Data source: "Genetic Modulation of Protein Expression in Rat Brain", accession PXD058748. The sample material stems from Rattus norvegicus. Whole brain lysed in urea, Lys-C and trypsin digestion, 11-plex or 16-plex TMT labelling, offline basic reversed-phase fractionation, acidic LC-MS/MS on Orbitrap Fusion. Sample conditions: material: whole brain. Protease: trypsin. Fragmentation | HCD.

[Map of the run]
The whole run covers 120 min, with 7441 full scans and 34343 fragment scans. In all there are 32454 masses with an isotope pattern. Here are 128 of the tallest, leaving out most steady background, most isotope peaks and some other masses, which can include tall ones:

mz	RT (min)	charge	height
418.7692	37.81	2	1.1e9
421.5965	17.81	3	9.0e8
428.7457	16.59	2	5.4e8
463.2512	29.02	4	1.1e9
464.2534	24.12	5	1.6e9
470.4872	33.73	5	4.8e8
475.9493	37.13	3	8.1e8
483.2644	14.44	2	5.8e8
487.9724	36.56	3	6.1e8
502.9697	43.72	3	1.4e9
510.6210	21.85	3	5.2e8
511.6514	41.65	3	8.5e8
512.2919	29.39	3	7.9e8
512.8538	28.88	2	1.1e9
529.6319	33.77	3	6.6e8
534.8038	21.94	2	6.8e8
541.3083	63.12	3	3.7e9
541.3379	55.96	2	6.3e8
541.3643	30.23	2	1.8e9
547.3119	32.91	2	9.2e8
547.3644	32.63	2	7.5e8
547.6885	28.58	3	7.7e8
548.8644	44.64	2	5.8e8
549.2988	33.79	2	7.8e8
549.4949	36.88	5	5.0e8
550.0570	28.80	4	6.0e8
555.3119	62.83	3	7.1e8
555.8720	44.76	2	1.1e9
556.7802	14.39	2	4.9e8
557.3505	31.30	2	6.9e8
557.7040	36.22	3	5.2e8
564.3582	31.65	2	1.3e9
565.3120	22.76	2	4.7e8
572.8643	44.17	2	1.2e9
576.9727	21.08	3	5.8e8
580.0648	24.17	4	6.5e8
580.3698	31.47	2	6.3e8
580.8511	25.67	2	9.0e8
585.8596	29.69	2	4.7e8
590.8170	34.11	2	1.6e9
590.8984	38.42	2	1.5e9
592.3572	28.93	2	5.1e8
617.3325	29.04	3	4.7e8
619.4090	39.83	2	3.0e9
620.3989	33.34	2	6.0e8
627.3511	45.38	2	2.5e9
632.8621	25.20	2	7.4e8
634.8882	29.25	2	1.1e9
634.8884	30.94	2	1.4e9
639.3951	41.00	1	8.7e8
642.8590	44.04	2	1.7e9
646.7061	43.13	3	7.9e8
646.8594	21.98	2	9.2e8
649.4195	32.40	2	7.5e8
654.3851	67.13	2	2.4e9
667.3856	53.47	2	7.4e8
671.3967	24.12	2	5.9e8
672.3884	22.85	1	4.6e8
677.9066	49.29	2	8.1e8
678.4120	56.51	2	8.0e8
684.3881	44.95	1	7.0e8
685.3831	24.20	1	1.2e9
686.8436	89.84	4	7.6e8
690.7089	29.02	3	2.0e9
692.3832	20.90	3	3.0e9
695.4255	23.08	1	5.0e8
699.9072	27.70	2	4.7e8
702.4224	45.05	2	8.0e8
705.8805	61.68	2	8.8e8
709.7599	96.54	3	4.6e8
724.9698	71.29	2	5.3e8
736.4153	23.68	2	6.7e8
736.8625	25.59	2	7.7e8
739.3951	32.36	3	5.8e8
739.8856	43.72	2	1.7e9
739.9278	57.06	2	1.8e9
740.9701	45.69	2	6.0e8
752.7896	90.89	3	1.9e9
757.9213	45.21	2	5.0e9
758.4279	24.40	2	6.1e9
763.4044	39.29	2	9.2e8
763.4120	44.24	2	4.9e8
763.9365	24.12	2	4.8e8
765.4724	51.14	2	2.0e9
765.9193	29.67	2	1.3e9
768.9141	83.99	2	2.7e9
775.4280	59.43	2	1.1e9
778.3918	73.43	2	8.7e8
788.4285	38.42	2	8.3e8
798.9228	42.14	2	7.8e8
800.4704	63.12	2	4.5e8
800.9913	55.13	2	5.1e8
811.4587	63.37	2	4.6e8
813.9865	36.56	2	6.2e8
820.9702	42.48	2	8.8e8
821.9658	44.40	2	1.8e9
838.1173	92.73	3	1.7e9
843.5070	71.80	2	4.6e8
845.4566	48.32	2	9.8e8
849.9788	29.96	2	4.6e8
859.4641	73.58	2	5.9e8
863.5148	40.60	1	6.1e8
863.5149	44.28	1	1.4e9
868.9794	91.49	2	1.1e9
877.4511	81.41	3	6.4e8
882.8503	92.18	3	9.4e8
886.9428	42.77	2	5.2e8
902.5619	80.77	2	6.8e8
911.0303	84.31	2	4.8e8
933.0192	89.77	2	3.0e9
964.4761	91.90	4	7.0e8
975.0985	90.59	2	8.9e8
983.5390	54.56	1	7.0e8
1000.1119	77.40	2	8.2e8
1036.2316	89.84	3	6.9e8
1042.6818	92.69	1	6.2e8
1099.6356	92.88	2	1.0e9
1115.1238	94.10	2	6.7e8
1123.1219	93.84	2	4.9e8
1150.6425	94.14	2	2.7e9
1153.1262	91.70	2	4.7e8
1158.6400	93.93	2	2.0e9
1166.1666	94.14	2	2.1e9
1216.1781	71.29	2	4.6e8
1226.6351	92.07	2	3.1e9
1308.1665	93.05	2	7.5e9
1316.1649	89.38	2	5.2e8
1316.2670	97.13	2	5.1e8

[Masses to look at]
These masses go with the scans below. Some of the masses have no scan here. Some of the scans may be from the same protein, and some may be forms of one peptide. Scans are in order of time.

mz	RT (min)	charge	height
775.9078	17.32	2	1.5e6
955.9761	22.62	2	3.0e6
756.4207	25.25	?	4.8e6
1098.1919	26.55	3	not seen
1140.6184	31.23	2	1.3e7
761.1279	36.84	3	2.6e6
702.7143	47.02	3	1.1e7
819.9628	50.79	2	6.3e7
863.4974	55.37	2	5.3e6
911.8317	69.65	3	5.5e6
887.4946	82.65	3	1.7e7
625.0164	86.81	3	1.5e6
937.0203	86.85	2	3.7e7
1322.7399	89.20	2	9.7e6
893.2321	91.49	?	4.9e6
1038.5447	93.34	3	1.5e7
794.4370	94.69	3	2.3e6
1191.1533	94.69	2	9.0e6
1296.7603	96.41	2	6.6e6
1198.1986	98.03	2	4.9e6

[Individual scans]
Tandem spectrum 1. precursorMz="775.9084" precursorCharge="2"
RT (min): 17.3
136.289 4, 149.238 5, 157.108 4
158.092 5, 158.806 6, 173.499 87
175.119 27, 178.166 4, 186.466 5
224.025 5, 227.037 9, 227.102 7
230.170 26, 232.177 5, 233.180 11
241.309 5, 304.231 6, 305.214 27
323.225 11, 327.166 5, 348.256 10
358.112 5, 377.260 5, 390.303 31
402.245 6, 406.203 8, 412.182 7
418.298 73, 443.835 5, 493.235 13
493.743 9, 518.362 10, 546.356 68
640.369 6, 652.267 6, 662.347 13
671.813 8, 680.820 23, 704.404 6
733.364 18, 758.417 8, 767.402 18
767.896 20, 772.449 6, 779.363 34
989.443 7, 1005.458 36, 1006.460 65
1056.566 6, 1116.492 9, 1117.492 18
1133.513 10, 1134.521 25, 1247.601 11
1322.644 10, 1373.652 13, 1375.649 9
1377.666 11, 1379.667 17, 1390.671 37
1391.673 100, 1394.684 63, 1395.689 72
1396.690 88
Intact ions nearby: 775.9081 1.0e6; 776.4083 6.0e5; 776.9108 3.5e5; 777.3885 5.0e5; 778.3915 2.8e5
Interpreted peaks:
- y1-18, 157.108
- y1-17, 158.092
- y1, 175.119
- intact tag, 305.214
- a1, 390.303
- y4, 406.203
- internal QPEG, 412.182
- b1, 418.298
- y5, 493.235
- a2, 518.362
- b2, 546.356
- b4, 772.449
- y8, 779.363
- y10, 1005.458
- y11-17, 1116.492
- y11, 1133.513
Top candidate: (tmtpro)-LQPEGQTSGSSR, probability 0.99
Protein: Liprin-alpha-3 (Ppfia3, Q91Z79)

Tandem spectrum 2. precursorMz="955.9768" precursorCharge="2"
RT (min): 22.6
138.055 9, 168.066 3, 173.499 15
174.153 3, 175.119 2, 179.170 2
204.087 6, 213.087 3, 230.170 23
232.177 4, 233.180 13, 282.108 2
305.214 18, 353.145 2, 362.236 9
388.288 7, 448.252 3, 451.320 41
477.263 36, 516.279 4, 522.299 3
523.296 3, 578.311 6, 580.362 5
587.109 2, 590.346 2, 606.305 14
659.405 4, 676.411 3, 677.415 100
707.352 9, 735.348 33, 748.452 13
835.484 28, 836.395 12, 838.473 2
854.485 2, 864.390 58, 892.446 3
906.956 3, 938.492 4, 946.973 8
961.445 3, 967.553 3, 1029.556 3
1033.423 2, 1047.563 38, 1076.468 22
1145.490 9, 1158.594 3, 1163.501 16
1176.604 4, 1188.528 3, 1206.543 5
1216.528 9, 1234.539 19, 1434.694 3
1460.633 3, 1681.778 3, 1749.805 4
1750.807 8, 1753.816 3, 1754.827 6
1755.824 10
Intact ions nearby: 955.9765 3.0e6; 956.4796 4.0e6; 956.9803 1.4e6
Interpreted peaks:
- internal PD, 213.087
- intact tag, 305.214
- b1, 362.236
- y1, 451.320
- b2, 477.263
- a3, 578.311
- y2, 580.362
- b3, 606.305
- y3-18, 659.405
- y3, 677.415
- a4, 707.352
- b4, 735.348
- y4, 748.452
- y5, 835.484
- a5, 836.395
- b5, 864.390
- precursor-18^2, 946.973
- b6, 961.445
- y7-18, 1029.556
- y7, 1047.563
- b7, 1076.468
- b8-18, 1145.490
- y8-18, 1158.594
- b8, 1163.501
- y8, 1176.604
- a9, 1206.543
- b9-18, 1216.528
- b9, 1234.539
- y10, 1434.694
- b11, 1460.633
Top candidate: (tmtpro)-GDEEEPDSAPEK(tmtpro), probability 0.99
Protein: PRKC apoptosis WT1 regulator protein (Pawr, Q62627)

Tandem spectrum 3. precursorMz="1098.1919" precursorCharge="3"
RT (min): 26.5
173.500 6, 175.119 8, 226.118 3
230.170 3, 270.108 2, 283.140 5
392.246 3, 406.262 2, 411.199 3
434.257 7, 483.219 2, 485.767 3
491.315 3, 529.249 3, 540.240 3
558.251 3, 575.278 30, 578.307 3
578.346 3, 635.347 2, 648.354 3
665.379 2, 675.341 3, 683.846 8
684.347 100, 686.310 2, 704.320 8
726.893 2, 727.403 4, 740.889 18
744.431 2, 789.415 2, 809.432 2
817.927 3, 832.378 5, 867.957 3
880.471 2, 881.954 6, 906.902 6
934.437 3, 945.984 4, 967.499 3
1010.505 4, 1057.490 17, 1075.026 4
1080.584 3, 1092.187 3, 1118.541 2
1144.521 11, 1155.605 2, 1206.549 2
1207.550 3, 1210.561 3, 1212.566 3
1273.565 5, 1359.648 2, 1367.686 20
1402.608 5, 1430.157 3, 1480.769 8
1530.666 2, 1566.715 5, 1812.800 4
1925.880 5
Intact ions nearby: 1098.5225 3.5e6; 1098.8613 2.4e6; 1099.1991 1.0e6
Interpreted peaks:
- y1, 175.119
- internal PQ, 226.118
- internal GPD, 270.108
- internal QGP, 283.140
- a1, 406.262
- internal PGQQ, 411.199
- b1, 434.257
- internal PQQE, 483.219
- b6^2, 485.767
- y9^2, 529.249
- internal PGQQE, 540.240
- y5-17, 558.251
- y5, 575.278
- b8^2, 578.307
- b10-18^2, 675.341
- b10^2, 684.347
- y6-18, 686.310
- y6, 704.320
- b4-17, 727.403
- b11^2, 740.889
- b4, 744.431
- b12^2, 789.415
- b13^2, 817.927
- y7, 832.378
- b14^2, 881.954
- y16^2, 906.902
- b15^2, 945.984
- b16^2, 1010.505
- y9, 1057.490
- b17^2, 1075.026
- b7-18, 1080.584
- precursor-18^3, 1092.187
- b18^2, 1118.541
- y10, 1144.521
- b8, 1155.605
- y11, 1273.565
- b22^2, 1359.648
- b10, 1367.686
- y12, 1402.608
- y26^2, 1430.157
- b11, 1480.769
- y13, 1530.666
- y16, 1812.800
- y17, 1925.880
Top candidate: (tmtpro)-EGPRPEQGPDIPGQQEESPQQEPSSER, probability 0.99
Protein: non-specific serine/threonine protein kinase (rCG_54042, A6JB87)

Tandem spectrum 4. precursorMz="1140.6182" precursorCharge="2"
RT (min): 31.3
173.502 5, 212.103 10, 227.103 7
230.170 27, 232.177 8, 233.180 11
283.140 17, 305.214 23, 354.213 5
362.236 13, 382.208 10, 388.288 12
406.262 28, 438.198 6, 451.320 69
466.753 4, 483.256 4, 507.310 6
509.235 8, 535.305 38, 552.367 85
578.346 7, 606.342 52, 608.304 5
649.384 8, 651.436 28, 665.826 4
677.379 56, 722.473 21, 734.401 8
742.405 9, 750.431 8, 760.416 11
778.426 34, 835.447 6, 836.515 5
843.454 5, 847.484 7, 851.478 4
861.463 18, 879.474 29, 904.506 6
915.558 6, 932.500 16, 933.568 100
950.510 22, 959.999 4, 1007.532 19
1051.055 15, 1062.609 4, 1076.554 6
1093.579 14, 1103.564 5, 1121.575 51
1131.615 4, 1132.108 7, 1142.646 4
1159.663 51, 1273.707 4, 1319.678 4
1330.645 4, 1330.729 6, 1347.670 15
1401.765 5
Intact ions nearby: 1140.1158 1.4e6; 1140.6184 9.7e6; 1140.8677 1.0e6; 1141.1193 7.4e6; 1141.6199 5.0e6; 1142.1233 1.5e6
Interpreted peaks:
- internal NP, 212.103
- internal PE, 227.103
- internal PNA, 283.140
- intact tag, 305.214
- internal PNAV, 382.208
- b1, 406.262
- internal NPEP, 438.198
- y1, 451.320
- internal PNAVT, 483.256
- a2, 507.310
- internal PEPNA, 509.235
- b2, 535.305
- y2, 552.367
- a3, 578.346
- b3, 606.342
- internal PEPNAV, 608.304
- a4, 649.384
- y3, 651.436
- b4, 677.379
- y4, 722.473
- a5, 750.431
- b5-18, 760.416
- b5, 778.426
- y5, 836.515
- a6, 851.478
- b6-18, 861.463
- b6, 879.474
- y6-18, 915.558
- b7-18, 932.500
- y6, 933.568
- b7, 950.510
- b8, 1007.532
- y7, 1062.609
- a9, 1093.579
- b9-18, 1103.564
- b9, 1121.575
- precursor-18^2, 1131.615
- precursor-17^2, 1132.108
- y8-17, 1142.646
- y8, 1159.663
- y9, 1273.707
- a11, 1319.678
- b11-17, 1330.645
- y10, 1330.729
- b11, 1347.670
- y11, 1401.765
Top candidate: (tmtpro)-TEAATTAGNPEPNAVTK(tmtpro), probability 0.99
Protein: Microtubule-associated protein (Map4, A0A8I6ART8)

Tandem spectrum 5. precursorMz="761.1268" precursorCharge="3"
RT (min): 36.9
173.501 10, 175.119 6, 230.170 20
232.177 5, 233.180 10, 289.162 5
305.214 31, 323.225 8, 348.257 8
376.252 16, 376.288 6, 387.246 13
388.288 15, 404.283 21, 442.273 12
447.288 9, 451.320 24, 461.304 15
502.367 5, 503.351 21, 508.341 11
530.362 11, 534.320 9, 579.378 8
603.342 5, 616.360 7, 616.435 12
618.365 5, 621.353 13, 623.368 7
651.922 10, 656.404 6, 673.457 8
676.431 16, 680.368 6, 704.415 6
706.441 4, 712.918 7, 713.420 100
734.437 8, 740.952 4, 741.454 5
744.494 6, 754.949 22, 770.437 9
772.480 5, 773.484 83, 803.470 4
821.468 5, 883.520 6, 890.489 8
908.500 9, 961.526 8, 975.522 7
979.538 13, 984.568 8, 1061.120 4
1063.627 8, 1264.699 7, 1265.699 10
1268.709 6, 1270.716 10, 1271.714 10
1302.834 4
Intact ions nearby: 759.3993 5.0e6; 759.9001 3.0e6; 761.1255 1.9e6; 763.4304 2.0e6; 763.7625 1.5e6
Interpreted peaks:
- intact tag, 305.214
- a1, 348.257
- b1, 376.252
- y5^2, 387.246
- b2, 447.288
- y1, 451.320
- y2, 508.341
- b3, 534.320
- y3, 579.378
- b4-18, 603.342
- b4, 621.353
- y7^2, 651.922
- y4, 676.431
- a5, 706.441
- b5, 734.437
- b10^2, 754.949
- y5, 773.484
- b11^2, 803.470
- b6, 821.468
- b7-18, 890.489
- b7, 908.500
- b8-18, 961.526
- b8, 979.538
- y7, 1302.834
Top candidate: (tmtpro)-AASSISSAPK(tmtpro)PPAGK(tmtpro), probability 0.99
Protein: Microtubule-associated protein (Map4, A0A8I6ART8)

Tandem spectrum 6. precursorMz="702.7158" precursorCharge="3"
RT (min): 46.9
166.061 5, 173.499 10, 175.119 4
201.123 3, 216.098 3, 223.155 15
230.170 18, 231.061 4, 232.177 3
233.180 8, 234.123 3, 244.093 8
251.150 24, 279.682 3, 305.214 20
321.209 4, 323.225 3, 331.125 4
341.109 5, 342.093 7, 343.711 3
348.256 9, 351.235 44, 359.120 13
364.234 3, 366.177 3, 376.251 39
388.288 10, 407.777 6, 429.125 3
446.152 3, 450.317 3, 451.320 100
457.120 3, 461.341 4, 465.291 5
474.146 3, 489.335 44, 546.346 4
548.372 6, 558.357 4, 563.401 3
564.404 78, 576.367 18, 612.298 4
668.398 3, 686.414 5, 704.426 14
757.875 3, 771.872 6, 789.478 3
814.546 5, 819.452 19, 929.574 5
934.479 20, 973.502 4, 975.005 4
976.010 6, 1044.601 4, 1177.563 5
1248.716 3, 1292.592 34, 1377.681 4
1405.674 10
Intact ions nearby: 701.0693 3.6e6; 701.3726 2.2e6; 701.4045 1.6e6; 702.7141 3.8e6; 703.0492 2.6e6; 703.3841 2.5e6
Interpreted peaks:
- internal LS, 201.123
- internal SQ, 216.098
- internal IH-28, 223.155
- internal DD, 231.061
- internal QD, 244.093
- internal IH, 251.150
- intact tag, 305.214
- internal SQD, 331.125
- a1, 348.256
- y3^2, 351.235
- internal QDD, 359.120
- internal IHL, 364.234
- internal DIH, 366.177
- b1, 376.251
- y4^2, 407.777
- internal SQDD, 446.152
- y1, 451.320
- a2, 461.341
- y5^2, 465.291
- internal DDQD, 474.146
- b2, 489.335
- a3, 548.372
- b3-18, 558.357
- y2, 564.404
- b3, 576.367
- b4-18, 686.414
- b4, 704.426
- b11^2, 771.872
- y4, 814.546
- b5, 819.452
- y5, 929.574
- b6, 934.479
- y6, 1044.601
- b8, 1177.563
- b9, 1292.592
- a10, 1377.681
- b10, 1405.674
Top candidate: (tmtpro)-ALSQDDQDDIHLK(tmtpro), probability 0.99
Protein: Ras-specific guanine nucleotide-releasing factor 2 (Rasgrf2, Q99JE4)

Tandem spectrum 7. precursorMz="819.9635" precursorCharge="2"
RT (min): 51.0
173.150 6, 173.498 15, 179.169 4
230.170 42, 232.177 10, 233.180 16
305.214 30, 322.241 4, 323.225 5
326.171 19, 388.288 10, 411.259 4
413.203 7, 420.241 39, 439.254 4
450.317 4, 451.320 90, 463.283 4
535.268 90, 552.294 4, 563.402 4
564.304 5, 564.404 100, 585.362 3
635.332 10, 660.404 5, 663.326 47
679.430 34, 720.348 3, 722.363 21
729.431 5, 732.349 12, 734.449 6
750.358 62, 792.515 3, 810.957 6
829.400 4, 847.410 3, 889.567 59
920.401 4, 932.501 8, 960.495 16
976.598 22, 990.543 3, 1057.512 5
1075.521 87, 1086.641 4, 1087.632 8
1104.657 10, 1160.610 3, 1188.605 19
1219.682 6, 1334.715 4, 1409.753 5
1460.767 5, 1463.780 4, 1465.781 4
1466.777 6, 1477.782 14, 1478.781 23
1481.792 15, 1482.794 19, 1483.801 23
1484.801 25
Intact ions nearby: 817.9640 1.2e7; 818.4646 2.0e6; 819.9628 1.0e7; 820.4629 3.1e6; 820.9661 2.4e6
Interpreted peaks:
- intact tag, 305.214
- internal PLD, 326.171
- internal SPLD, 413.203
- b1, 420.241
- internal PLDI, 439.254
- y1, 451.320
- b2, 535.268
- y2, 564.404
- a3, 635.332
- b3, 663.326
- y3, 679.430
- a4, 722.363
- b4-18, 732.349
- b4, 750.358
- y4, 792.515
- precursor-18^2, 810.957
- b5-18, 829.400
- b5, 847.410
- y5, 889.567
- a6, 932.501
- b6, 960.495
- y6, 976.598
- b7-18, 1057.512
- b7, 1075.521
- y7-18, 1086.641
- y7-17, 1087.632
- y7, 1104.657
- a8, 1160.610
- b8, 1188.605
- y8, 1219.682
Top candidate: (tmtpro)-DDQSPLDIK(tmtpro), probability 0.99
Protein: Microtubule-associated protein 2 (Map2, P15146)

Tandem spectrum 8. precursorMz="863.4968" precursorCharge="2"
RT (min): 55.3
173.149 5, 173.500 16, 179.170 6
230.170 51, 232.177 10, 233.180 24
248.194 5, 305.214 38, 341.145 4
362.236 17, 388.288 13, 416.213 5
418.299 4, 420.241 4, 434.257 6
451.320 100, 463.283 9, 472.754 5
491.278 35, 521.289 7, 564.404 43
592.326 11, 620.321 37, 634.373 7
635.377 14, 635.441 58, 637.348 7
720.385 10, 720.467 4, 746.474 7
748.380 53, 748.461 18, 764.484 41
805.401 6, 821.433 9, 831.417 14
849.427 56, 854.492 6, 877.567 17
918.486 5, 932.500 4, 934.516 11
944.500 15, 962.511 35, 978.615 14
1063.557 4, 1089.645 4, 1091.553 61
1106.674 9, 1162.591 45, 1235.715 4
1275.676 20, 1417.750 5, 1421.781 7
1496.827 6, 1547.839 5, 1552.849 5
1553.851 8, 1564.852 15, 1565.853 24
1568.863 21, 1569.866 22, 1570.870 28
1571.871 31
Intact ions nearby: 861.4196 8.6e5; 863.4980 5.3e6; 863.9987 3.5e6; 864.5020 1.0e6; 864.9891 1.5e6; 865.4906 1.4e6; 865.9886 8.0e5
Interpreted peaks:
- intact tag, 305.214
- b1, 362.236
- y1, 451.320
- a2, 463.283
- b2, 491.278
- y2, 564.404
- a3, 592.326
- b3, 620.321
- y3, 635.441
- a4, 720.385
- y4-18, 746.474
- b4, 748.380
- y4, 764.484
- a5, 821.433
- b5-18, 831.417
- b5, 849.427
- precursor-18^2, 854.492
- y5, 877.567
- a6, 934.516
- b6-18, 944.500
- b6, 962.511
- y6, 978.615
- a7, 1063.557
- y7-17, 1089.645
- b7, 1091.553
- y7, 1106.674
- b8, 1162.591
- y8, 1235.715
- b9, 1275.676
Top candidate: (tmtpro)-GEEQTIEALK(tmtpro), probability 0.99
Protein: Microtubule-associated protein 2 (Map2, P15146) (or a close relative)

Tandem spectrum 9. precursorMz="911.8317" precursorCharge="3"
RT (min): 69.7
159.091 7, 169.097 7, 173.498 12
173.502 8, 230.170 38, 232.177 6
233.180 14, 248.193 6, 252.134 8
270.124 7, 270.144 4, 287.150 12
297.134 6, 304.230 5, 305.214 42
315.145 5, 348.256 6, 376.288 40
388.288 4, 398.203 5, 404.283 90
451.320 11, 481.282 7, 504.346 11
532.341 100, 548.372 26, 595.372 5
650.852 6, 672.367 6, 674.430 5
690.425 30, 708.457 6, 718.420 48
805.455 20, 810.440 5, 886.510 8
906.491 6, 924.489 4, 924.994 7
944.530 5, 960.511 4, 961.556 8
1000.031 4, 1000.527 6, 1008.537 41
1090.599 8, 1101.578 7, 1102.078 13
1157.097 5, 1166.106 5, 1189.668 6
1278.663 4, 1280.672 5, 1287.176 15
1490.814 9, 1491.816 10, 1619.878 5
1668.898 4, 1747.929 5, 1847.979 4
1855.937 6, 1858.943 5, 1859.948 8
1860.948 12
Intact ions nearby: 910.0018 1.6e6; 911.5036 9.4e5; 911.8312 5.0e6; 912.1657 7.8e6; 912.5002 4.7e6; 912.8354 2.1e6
Interpreted peaks:
- imm(W), 159.091
- internal PA, 169.097
- internal PAT-18, 252.134
- internal PAT, 270.144
- internal QW-28, 287.150
- intact tag, 305.214
- internal QW, 315.145
- a1, 376.288
- internal PATQ, 398.203
- b1, 404.283
- y1, 451.320
- y5^2, 481.282
- a2, 504.346
- b2, 532.341
- y2, 548.372
- a3, 690.425
- b3, 718.420
- y4, 805.455
- b5, 886.510
- y13^2, 924.489
- y13^2+i, 924.994
- y5-17, 944.530
- y5, 961.556
- y15-17^2, 1000.031
- y15-17^2+i, 1000.527
- y15^2, 1008.537
- y6, 1090.599
- y16^2, 1101.578
- y16^2+i, 1102.078
- y17-17^2, 1157.097
- y7, 1189.668
- y10, 1490.814
- y10+i, 1491.816
- y13, 1847.979
Top candidate: (tmtpro)-VQWPATQQGMLVERPC(cam)PK(tmtpro), probability 0.99
Protein: Adhesion G protein-coupled receptor L1 (Adgrl1, O88917)

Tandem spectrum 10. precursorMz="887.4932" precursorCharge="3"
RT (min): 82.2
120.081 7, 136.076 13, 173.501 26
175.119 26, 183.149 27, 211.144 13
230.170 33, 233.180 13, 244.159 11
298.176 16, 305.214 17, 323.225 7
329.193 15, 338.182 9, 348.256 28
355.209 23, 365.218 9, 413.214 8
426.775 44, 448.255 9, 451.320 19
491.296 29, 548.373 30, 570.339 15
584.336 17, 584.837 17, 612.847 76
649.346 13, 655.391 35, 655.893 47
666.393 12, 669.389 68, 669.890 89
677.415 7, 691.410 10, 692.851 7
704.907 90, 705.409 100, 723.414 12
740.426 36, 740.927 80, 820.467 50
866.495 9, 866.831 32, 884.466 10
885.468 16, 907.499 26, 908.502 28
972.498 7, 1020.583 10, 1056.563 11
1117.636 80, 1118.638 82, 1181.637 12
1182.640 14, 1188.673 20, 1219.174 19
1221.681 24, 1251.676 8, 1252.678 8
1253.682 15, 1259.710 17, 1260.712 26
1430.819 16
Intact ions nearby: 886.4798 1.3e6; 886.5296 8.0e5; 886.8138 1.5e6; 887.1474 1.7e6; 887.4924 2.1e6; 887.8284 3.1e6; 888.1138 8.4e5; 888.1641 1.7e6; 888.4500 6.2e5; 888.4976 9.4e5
Interpreted peaks:
- y1, 175.119
- internal PIS, 298.176
- intact tag, 305.214
- y3-64, 355.209
- internal PGPL, 365.218
- b2^2, 426.775
- b3^2, 491.296
- b4^2, 584.336
- b4^2+i, 584.837
- b5^2, 612.847
- y6-64, 666.393
- b6^2, 669.389
- b6^2+i, 669.890
- b7^2, 704.907
- b7^2+i, 705.409
- y7-64, 723.414
- b8^2, 740.426
- y8-64, 820.467
- y8, 884.466
- y9-64, 907.499
- y9-64+i, 908.502
- y10-64, 1020.583
- y11-64, 1117.636
- y11-64+i, 1118.638
- y11, 1181.637
- y11+i, 1182.640
- y12-64, 1188.673
- y12, 1252.678
- y13-64, 1259.710
Top candidate: (tmtpro)-K(tmtpro)DEWGLAAPISPGPLTPM(ox)R, probability 0.98
Protein: Microtubule-associated protein 2 (Map2, P15146)

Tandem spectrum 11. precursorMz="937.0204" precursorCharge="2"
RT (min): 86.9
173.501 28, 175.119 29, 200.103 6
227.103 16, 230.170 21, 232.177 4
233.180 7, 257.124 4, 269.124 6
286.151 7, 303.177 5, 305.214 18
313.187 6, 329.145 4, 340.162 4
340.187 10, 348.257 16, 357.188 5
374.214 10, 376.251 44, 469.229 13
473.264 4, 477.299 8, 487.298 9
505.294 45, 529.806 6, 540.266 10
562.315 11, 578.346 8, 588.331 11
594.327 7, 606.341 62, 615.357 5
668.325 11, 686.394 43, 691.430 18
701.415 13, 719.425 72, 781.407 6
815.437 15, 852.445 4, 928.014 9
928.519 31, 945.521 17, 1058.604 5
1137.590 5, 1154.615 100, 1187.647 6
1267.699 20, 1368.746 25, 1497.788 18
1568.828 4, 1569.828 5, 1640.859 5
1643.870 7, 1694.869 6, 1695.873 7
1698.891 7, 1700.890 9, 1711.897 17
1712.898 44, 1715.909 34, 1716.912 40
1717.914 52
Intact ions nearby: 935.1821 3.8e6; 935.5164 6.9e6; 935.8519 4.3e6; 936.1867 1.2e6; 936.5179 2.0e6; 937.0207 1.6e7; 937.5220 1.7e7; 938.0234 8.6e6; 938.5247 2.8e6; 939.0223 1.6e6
Interpreted peaks:
- y1, 175.119
- internal AQ, 200.103
- internal PE, 227.103
- y2-17, 286.151
- y2, 303.177
- intact tag, 305.214
- internal AQL, 313.187
- internal EAQ, 329.145
- internal LPE, 340.187
- a1, 348.257
- y3-17, 357.188
- y3, 374.214
- b1, 376.251
- internal PEIE, 469.229
- a2, 477.299
- y4, 487.298
- b2, 505.294
- internal PEIEA, 540.266
- a3, 578.346
- b3-18, 588.331
- b3, 606.341
- y5, 615.357
- internal PEIEAQ, 668.325
- y6, 686.394
- a4, 691.430
- b4-18, 701.415
- b4, 719.425
- y7, 815.437
- precursor-18^2, 928.014
- y8, 928.519
- b6, 945.521
- b7, 1058.604
- y10-17, 1137.590
- y10, 1154.615
- b8, 1187.647
- y11, 1267.699
- y12, 1368.746
- y13, 1497.788
Top candidate: (tmtpro)-AETLPEIEAQLAQR, probability 0.99
Protein: Liprin-alpha-3 (Ppfia3, Q91Z79)

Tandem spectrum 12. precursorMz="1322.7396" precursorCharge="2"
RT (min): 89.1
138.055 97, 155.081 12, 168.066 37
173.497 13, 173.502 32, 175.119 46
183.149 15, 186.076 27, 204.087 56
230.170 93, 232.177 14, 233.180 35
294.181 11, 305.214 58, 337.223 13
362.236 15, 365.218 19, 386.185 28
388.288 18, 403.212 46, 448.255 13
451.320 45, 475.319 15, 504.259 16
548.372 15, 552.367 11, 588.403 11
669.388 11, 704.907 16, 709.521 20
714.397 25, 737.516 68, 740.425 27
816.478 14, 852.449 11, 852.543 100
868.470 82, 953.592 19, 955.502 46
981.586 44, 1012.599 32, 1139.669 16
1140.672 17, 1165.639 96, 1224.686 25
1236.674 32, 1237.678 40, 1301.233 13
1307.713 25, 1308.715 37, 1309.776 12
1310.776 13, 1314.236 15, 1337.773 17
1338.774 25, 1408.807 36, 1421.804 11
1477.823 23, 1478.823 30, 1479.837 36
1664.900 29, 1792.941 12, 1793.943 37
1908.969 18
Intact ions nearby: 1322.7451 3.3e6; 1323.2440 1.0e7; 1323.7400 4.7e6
Relative to scan 10, this peptide measures about 15.99 Da lighter. The peaks in common include scan 10's y1. Shifted by that mass: scan 10's y8 to 868.470, y11 to 1165.639, y12 to 1236.674.
Interpreted peaks:
- internal PG, 155.081
- y1, 175.119
- intact tag, 305.214
- internal PGPL, 365.218
- y3-17, 386.185
- y3, 403.212
- y4, 504.259
- a1, 709.521
- y6, 714.397
- b1, 737.516
- b2, 852.543
- y8, 868.470
- a3, 953.592
- y9, 955.502
- b3, 981.586
- y11, 1165.639
- b5, 1224.686
- y12, 1236.674
- y12+i, 1237.678
- y13, 1307.713
- y13+i, 1308.715
- a6, 1309.776
- a6+i, 1310.776
- precursor-17^2, 1314.236
- b6, 1337.773
- b6+i, 1338.774
- b7, 1408.807
- y15, 1477.823
- y15+i, 1478.823
- b8, 1479.837
- y17, 1792.941
Top candidate: (tmtpro)-K(tmtpro)DEWGLAAPISPGPLTPMR, probability 0.99
Protein: Microtubule-associated protein 2 (Map2, P15146)

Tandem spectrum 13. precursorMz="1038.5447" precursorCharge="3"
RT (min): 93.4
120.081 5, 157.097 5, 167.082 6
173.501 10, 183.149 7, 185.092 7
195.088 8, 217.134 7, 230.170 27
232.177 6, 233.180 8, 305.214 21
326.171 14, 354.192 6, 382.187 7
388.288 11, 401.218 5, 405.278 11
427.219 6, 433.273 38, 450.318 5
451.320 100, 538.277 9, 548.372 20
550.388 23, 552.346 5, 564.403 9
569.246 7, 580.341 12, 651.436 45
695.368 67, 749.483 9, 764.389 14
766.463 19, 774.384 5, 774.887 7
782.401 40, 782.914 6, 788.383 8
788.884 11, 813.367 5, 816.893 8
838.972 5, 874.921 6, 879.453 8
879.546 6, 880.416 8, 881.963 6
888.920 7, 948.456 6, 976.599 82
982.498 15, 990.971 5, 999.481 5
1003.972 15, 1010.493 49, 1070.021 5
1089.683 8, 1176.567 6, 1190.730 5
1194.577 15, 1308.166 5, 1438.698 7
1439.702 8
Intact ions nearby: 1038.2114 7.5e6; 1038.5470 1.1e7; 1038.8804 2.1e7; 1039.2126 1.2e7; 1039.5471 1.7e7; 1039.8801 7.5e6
Interpreted peaks:
- imm(F), 120.081
- internal SP-28, 157.097
- internal SP-18, 167.082
- internal SP, 185.092
- internal HG, 195.088
- intact tag, 305.214
- internal PLD, 326.171
- internal PFH, 382.187
- a1, 405.278
- internal PLDT, 427.219
- b1, 433.273
- y1, 451.320
- y2, 550.388
- a2, 552.346
- b2, 580.341
- y3, 651.436
- b3, 695.368
- b4-18, 764.389
- y4, 766.463
- b4, 782.401
- b11^2, 788.383
- b11^2+i, 788.884
- b12^2, 816.893
- b5, 879.453
- y5, 879.546
- b14^2, 888.920
- y6, 976.599
- a6, 982.498
- b16-18^2, 1003.972
- b6, 1010.493
- y7, 1089.683
- b8-18, 1176.567
- y8, 1190.730
- b8, 1194.577
- b10, 1438.698
- b10+i, 1439.702
Top candidate: (tmtpro)-QFDSPMPSPFHGGSFTLPLDTVK(tmtpro), probability 0.99
Protein: Microtubule-associated protein 2 (Map2, P15146)

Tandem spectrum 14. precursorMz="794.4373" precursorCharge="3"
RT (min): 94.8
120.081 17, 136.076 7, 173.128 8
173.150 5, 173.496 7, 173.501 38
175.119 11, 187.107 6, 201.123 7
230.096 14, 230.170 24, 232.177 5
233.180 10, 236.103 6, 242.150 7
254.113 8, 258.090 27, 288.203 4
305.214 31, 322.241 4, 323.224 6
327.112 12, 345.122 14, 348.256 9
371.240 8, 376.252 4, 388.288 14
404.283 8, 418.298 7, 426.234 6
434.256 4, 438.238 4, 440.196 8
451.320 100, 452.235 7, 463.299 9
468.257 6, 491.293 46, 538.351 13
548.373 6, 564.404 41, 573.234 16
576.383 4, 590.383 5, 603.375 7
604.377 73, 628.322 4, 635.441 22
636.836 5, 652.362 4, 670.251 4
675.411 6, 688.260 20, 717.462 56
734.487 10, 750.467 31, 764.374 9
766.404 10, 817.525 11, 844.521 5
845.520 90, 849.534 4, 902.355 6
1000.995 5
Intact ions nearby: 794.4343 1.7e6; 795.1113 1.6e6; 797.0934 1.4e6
Interpreted peaks:
- internal SL-28, 173.128
- internal SL, 201.123
- internal PC(cam)-28, 230.096
- internal LQ, 242.150
- internal PC(cam), 258.090
- intact tag, 305.214
- internal PC(cam)S-18, 327.112
- internal PC(cam)S, 345.122
- y1, 451.320
- a1, 463.299
- b1, 491.293
- y2, 564.404
- internal PC(cam)SLD, 573.234
- a2, 576.383
- b2, 604.377
- y3, 635.441
- internal PC(cam)SLDD, 688.260
- b3, 717.462
- y4, 750.467
- a4, 817.525
- b4, 845.520
- y5, 849.534
Top candidate: (tmtpro)-WILQPC(cam)SLDDVDALK(tmtpro), probability 0.99
Protein: ADP-ribosylation factor like GTPase 15 (Arl15, A0ABK0LJG8)

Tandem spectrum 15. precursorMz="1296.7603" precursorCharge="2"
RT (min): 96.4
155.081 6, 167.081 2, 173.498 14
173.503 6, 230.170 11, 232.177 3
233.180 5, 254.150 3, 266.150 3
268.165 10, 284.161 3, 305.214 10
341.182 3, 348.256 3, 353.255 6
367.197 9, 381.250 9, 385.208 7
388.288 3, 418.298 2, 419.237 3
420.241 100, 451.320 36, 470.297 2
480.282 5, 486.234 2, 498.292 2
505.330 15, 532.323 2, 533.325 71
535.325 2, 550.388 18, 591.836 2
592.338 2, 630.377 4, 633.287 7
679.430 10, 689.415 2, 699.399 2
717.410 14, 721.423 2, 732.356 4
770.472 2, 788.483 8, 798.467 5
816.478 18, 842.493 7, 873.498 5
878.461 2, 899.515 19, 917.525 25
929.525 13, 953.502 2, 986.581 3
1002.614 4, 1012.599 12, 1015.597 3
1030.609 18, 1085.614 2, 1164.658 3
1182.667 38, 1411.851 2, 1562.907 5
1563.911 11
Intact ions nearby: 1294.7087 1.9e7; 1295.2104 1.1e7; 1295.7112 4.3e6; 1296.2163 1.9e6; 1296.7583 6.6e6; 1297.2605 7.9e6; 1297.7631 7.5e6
Interpreted peaks:
- internal PG, 155.081
- internal PGV, 254.150
- internal PSV-18, 266.150
- internal IPG, 268.165
- internal PSV, 284.161
- intact tag, 305.214
- internal PGVS, 341.182
- internal IPGL, 381.250
- internal PSVT, 385.208
- b1, 420.241
- y1, 451.320
- internal PSVTI, 498.292
- a2, 505.330
- b2, 533.325
- internal PGLIPG, 535.325
- y2, 550.388
- b3, 630.377
- internal PGVSYE, 633.287
- y3, 679.430
- a4, 689.415
- b4-18, 699.399
- b4, 717.410
- a5, 788.483
- b5-18, 798.467
- b5, 816.478
- y4, 842.493
- b6-18, 899.515
- b6, 917.525
- y5, 929.525
- a7, 1002.614
- b7-18, 1012.599
- b7, 1030.609
- y7, 1085.614
- y8-18, 1164.658
- y8, 1182.667
- y12, 1562.907
Top candidate: (tmtpro)-DIPSVTIPGLIPGVSYEVK(tmtpro), probability 0.99
Protein: protein-tyrosine-phosphatase (Ptprj, A0A0G2JXZ9)

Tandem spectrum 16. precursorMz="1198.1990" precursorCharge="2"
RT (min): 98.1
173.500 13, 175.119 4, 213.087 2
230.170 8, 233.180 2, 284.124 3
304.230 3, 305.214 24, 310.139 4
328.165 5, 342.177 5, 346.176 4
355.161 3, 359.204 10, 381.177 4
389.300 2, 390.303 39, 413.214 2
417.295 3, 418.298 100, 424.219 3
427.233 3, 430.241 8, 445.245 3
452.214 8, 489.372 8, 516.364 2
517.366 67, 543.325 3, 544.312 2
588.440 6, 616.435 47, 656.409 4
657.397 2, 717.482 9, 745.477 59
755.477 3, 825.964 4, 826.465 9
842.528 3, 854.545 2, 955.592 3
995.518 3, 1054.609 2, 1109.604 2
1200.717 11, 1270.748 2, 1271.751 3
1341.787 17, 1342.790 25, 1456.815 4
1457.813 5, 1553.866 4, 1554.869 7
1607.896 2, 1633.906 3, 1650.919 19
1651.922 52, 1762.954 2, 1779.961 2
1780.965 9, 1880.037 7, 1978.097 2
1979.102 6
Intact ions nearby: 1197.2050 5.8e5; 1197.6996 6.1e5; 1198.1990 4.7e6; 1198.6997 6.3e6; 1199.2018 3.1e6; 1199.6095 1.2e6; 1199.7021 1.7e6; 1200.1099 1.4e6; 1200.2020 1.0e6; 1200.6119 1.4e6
Interpreted peaks:
- y1, 175.119
- internal PD, 213.087
- internal PDA, 284.124
- intact tag, 305.214
- internal PPD, 310.139
- internal PFT-18, 328.165
- y3-17, 342.177
- internal PFT, 346.176
- internal PDAA, 355.161
- y3, 359.204
- internal PPDA, 381.177
- a1, 390.303
- y4-17, 413.214
- b1, 418.298
- y4, 430.241
- internal PFTV, 445.245
- internal PPDAA, 452.214
- a2, 489.372
- b2, 517.366
- y5, 543.325
- internal PFTVV, 544.312
- a3, 588.440
- b3, 616.435
- y6, 656.409
- internal PFTVVL, 657.397
- a4, 717.482
- b4, 745.477
- y7, 755.477
- y16^2, 825.964
- b5, 842.528
- y8, 854.545
- y9, 955.592
- b7, 1054.609
- y12, 1270.748
- y12+i, 1271.751
- y13, 1341.787
- y13+i, 1342.790
- y14, 1456.815
- y14+i, 1457.813
- y15, 1553.866
- y15+i, 1554.869
- y16-17, 1633.906
- y16, 1650.919
- y17, 1779.961
- y19, 1978.097
Top candidate: (tmtpro)-IVVEPPDAAPFTVVLLAPSR, probability 0.99
Protein: Ras-specific guanine nucleotide-releasing factor 2 (Rasgrf2, Q99JE4)

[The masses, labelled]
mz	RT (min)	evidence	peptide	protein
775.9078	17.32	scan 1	(tmtpro)-LQPEGQTSGSSR	Ppfia3
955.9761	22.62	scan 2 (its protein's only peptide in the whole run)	(tmtpro)-GDEEEPDSAPEK(tmtpro)	Pawr (rests on one peptide)
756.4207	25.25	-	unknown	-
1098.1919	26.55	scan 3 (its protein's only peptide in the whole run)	(tmtpro)-EGPRPEQGPDIPGQQEESPQQEPSSER	non-specific serine/threonine protein kinase (A6JB87) (rests on one peptide)
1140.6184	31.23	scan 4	(tmtpro)-TEAATTAGNPEPNAVTK(tmtpro)	Map4
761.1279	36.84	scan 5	(tmtpro)-AASSISSAPK(tmtpro)PPAGK(tmtpro)	Map4
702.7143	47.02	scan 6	(tmtpro)-ALSQDDQDDIHLK(tmtpro)	Rasgrf2
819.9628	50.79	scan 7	(tmtpro)-DDQSPLDIK(tmtpro)	Map2
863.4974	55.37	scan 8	(tmtpro)-GEEQTIEALK(tmtpro)	Map2 (or a close relative)
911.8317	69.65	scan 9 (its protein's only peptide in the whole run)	(tmtpro)-VQWPATQQGMLVERPC(cam)PK(tmtpro)	Adgrl1 (rests on one peptide)
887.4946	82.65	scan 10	(tmtpro)-K(tmtpro)DEWGLAAPISPGPLTPM(ox)R	Map2
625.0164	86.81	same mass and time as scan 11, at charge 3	(tmtpro)-AETLPEIEAQLAQR	Ppfia3
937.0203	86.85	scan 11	(tmtpro)-AETLPEIEAQLAQR	Ppfia3
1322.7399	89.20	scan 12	(tmtpro)-K(tmtpro)DEWGLAAPISPGPLTPMR	Map2
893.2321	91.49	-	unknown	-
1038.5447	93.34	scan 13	(tmtpro)-QFDSPMPSPFHGGSFTLPLDTVK(tmtpro)	Map2
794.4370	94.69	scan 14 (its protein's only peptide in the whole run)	(tmtpro)-WILQPC(cam)SLDDVDALK(tmtpro)	Arl15 (rests on one peptide)
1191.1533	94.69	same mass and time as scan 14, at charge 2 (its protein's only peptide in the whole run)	(tmtpro)-WILQPC(cam)SLDDVDALK(tmtpro)	Arl15 (rests on one peptide)
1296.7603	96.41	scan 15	(tmtpro)-DIPSVTIPGLIPGVSYEVK(tmtpro)	Ptprj
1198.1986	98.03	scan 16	(tmtpro)-IVVEPPDAAPFTVVLLAPSR	Rasgrf2

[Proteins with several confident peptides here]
- Scans 1 and 11: 2 peptides of Liprin-alpha-3 (Ppfia3, Q91Z79). These scans cover residues 368-381 and 1170-1181 of its 1192 residues.
- Scans 4 and 5: 2 peptides of Microtubule-associated protein (Map4, A0A8I6ART8). These scans cover residues 2010-2041 of its 2207 residues.
- Scans 6 and 16: 2 peptides of Ras-specific guanine nucleotide-releasing factor 2 (Rasgrf2, Q99JE4). These scans cover residues 554-573 and 923-935 of its 1190 residues.
- Scans 7, 8, 10, 12 and 13: 4 peptides of Microtubule-associated protein 2 (Map2, P15146). These scans cover residues 275-293, 308-330, 486-495 and 1048-1056 of its 1861 residues. 1 of the peptides could also come from a close relative.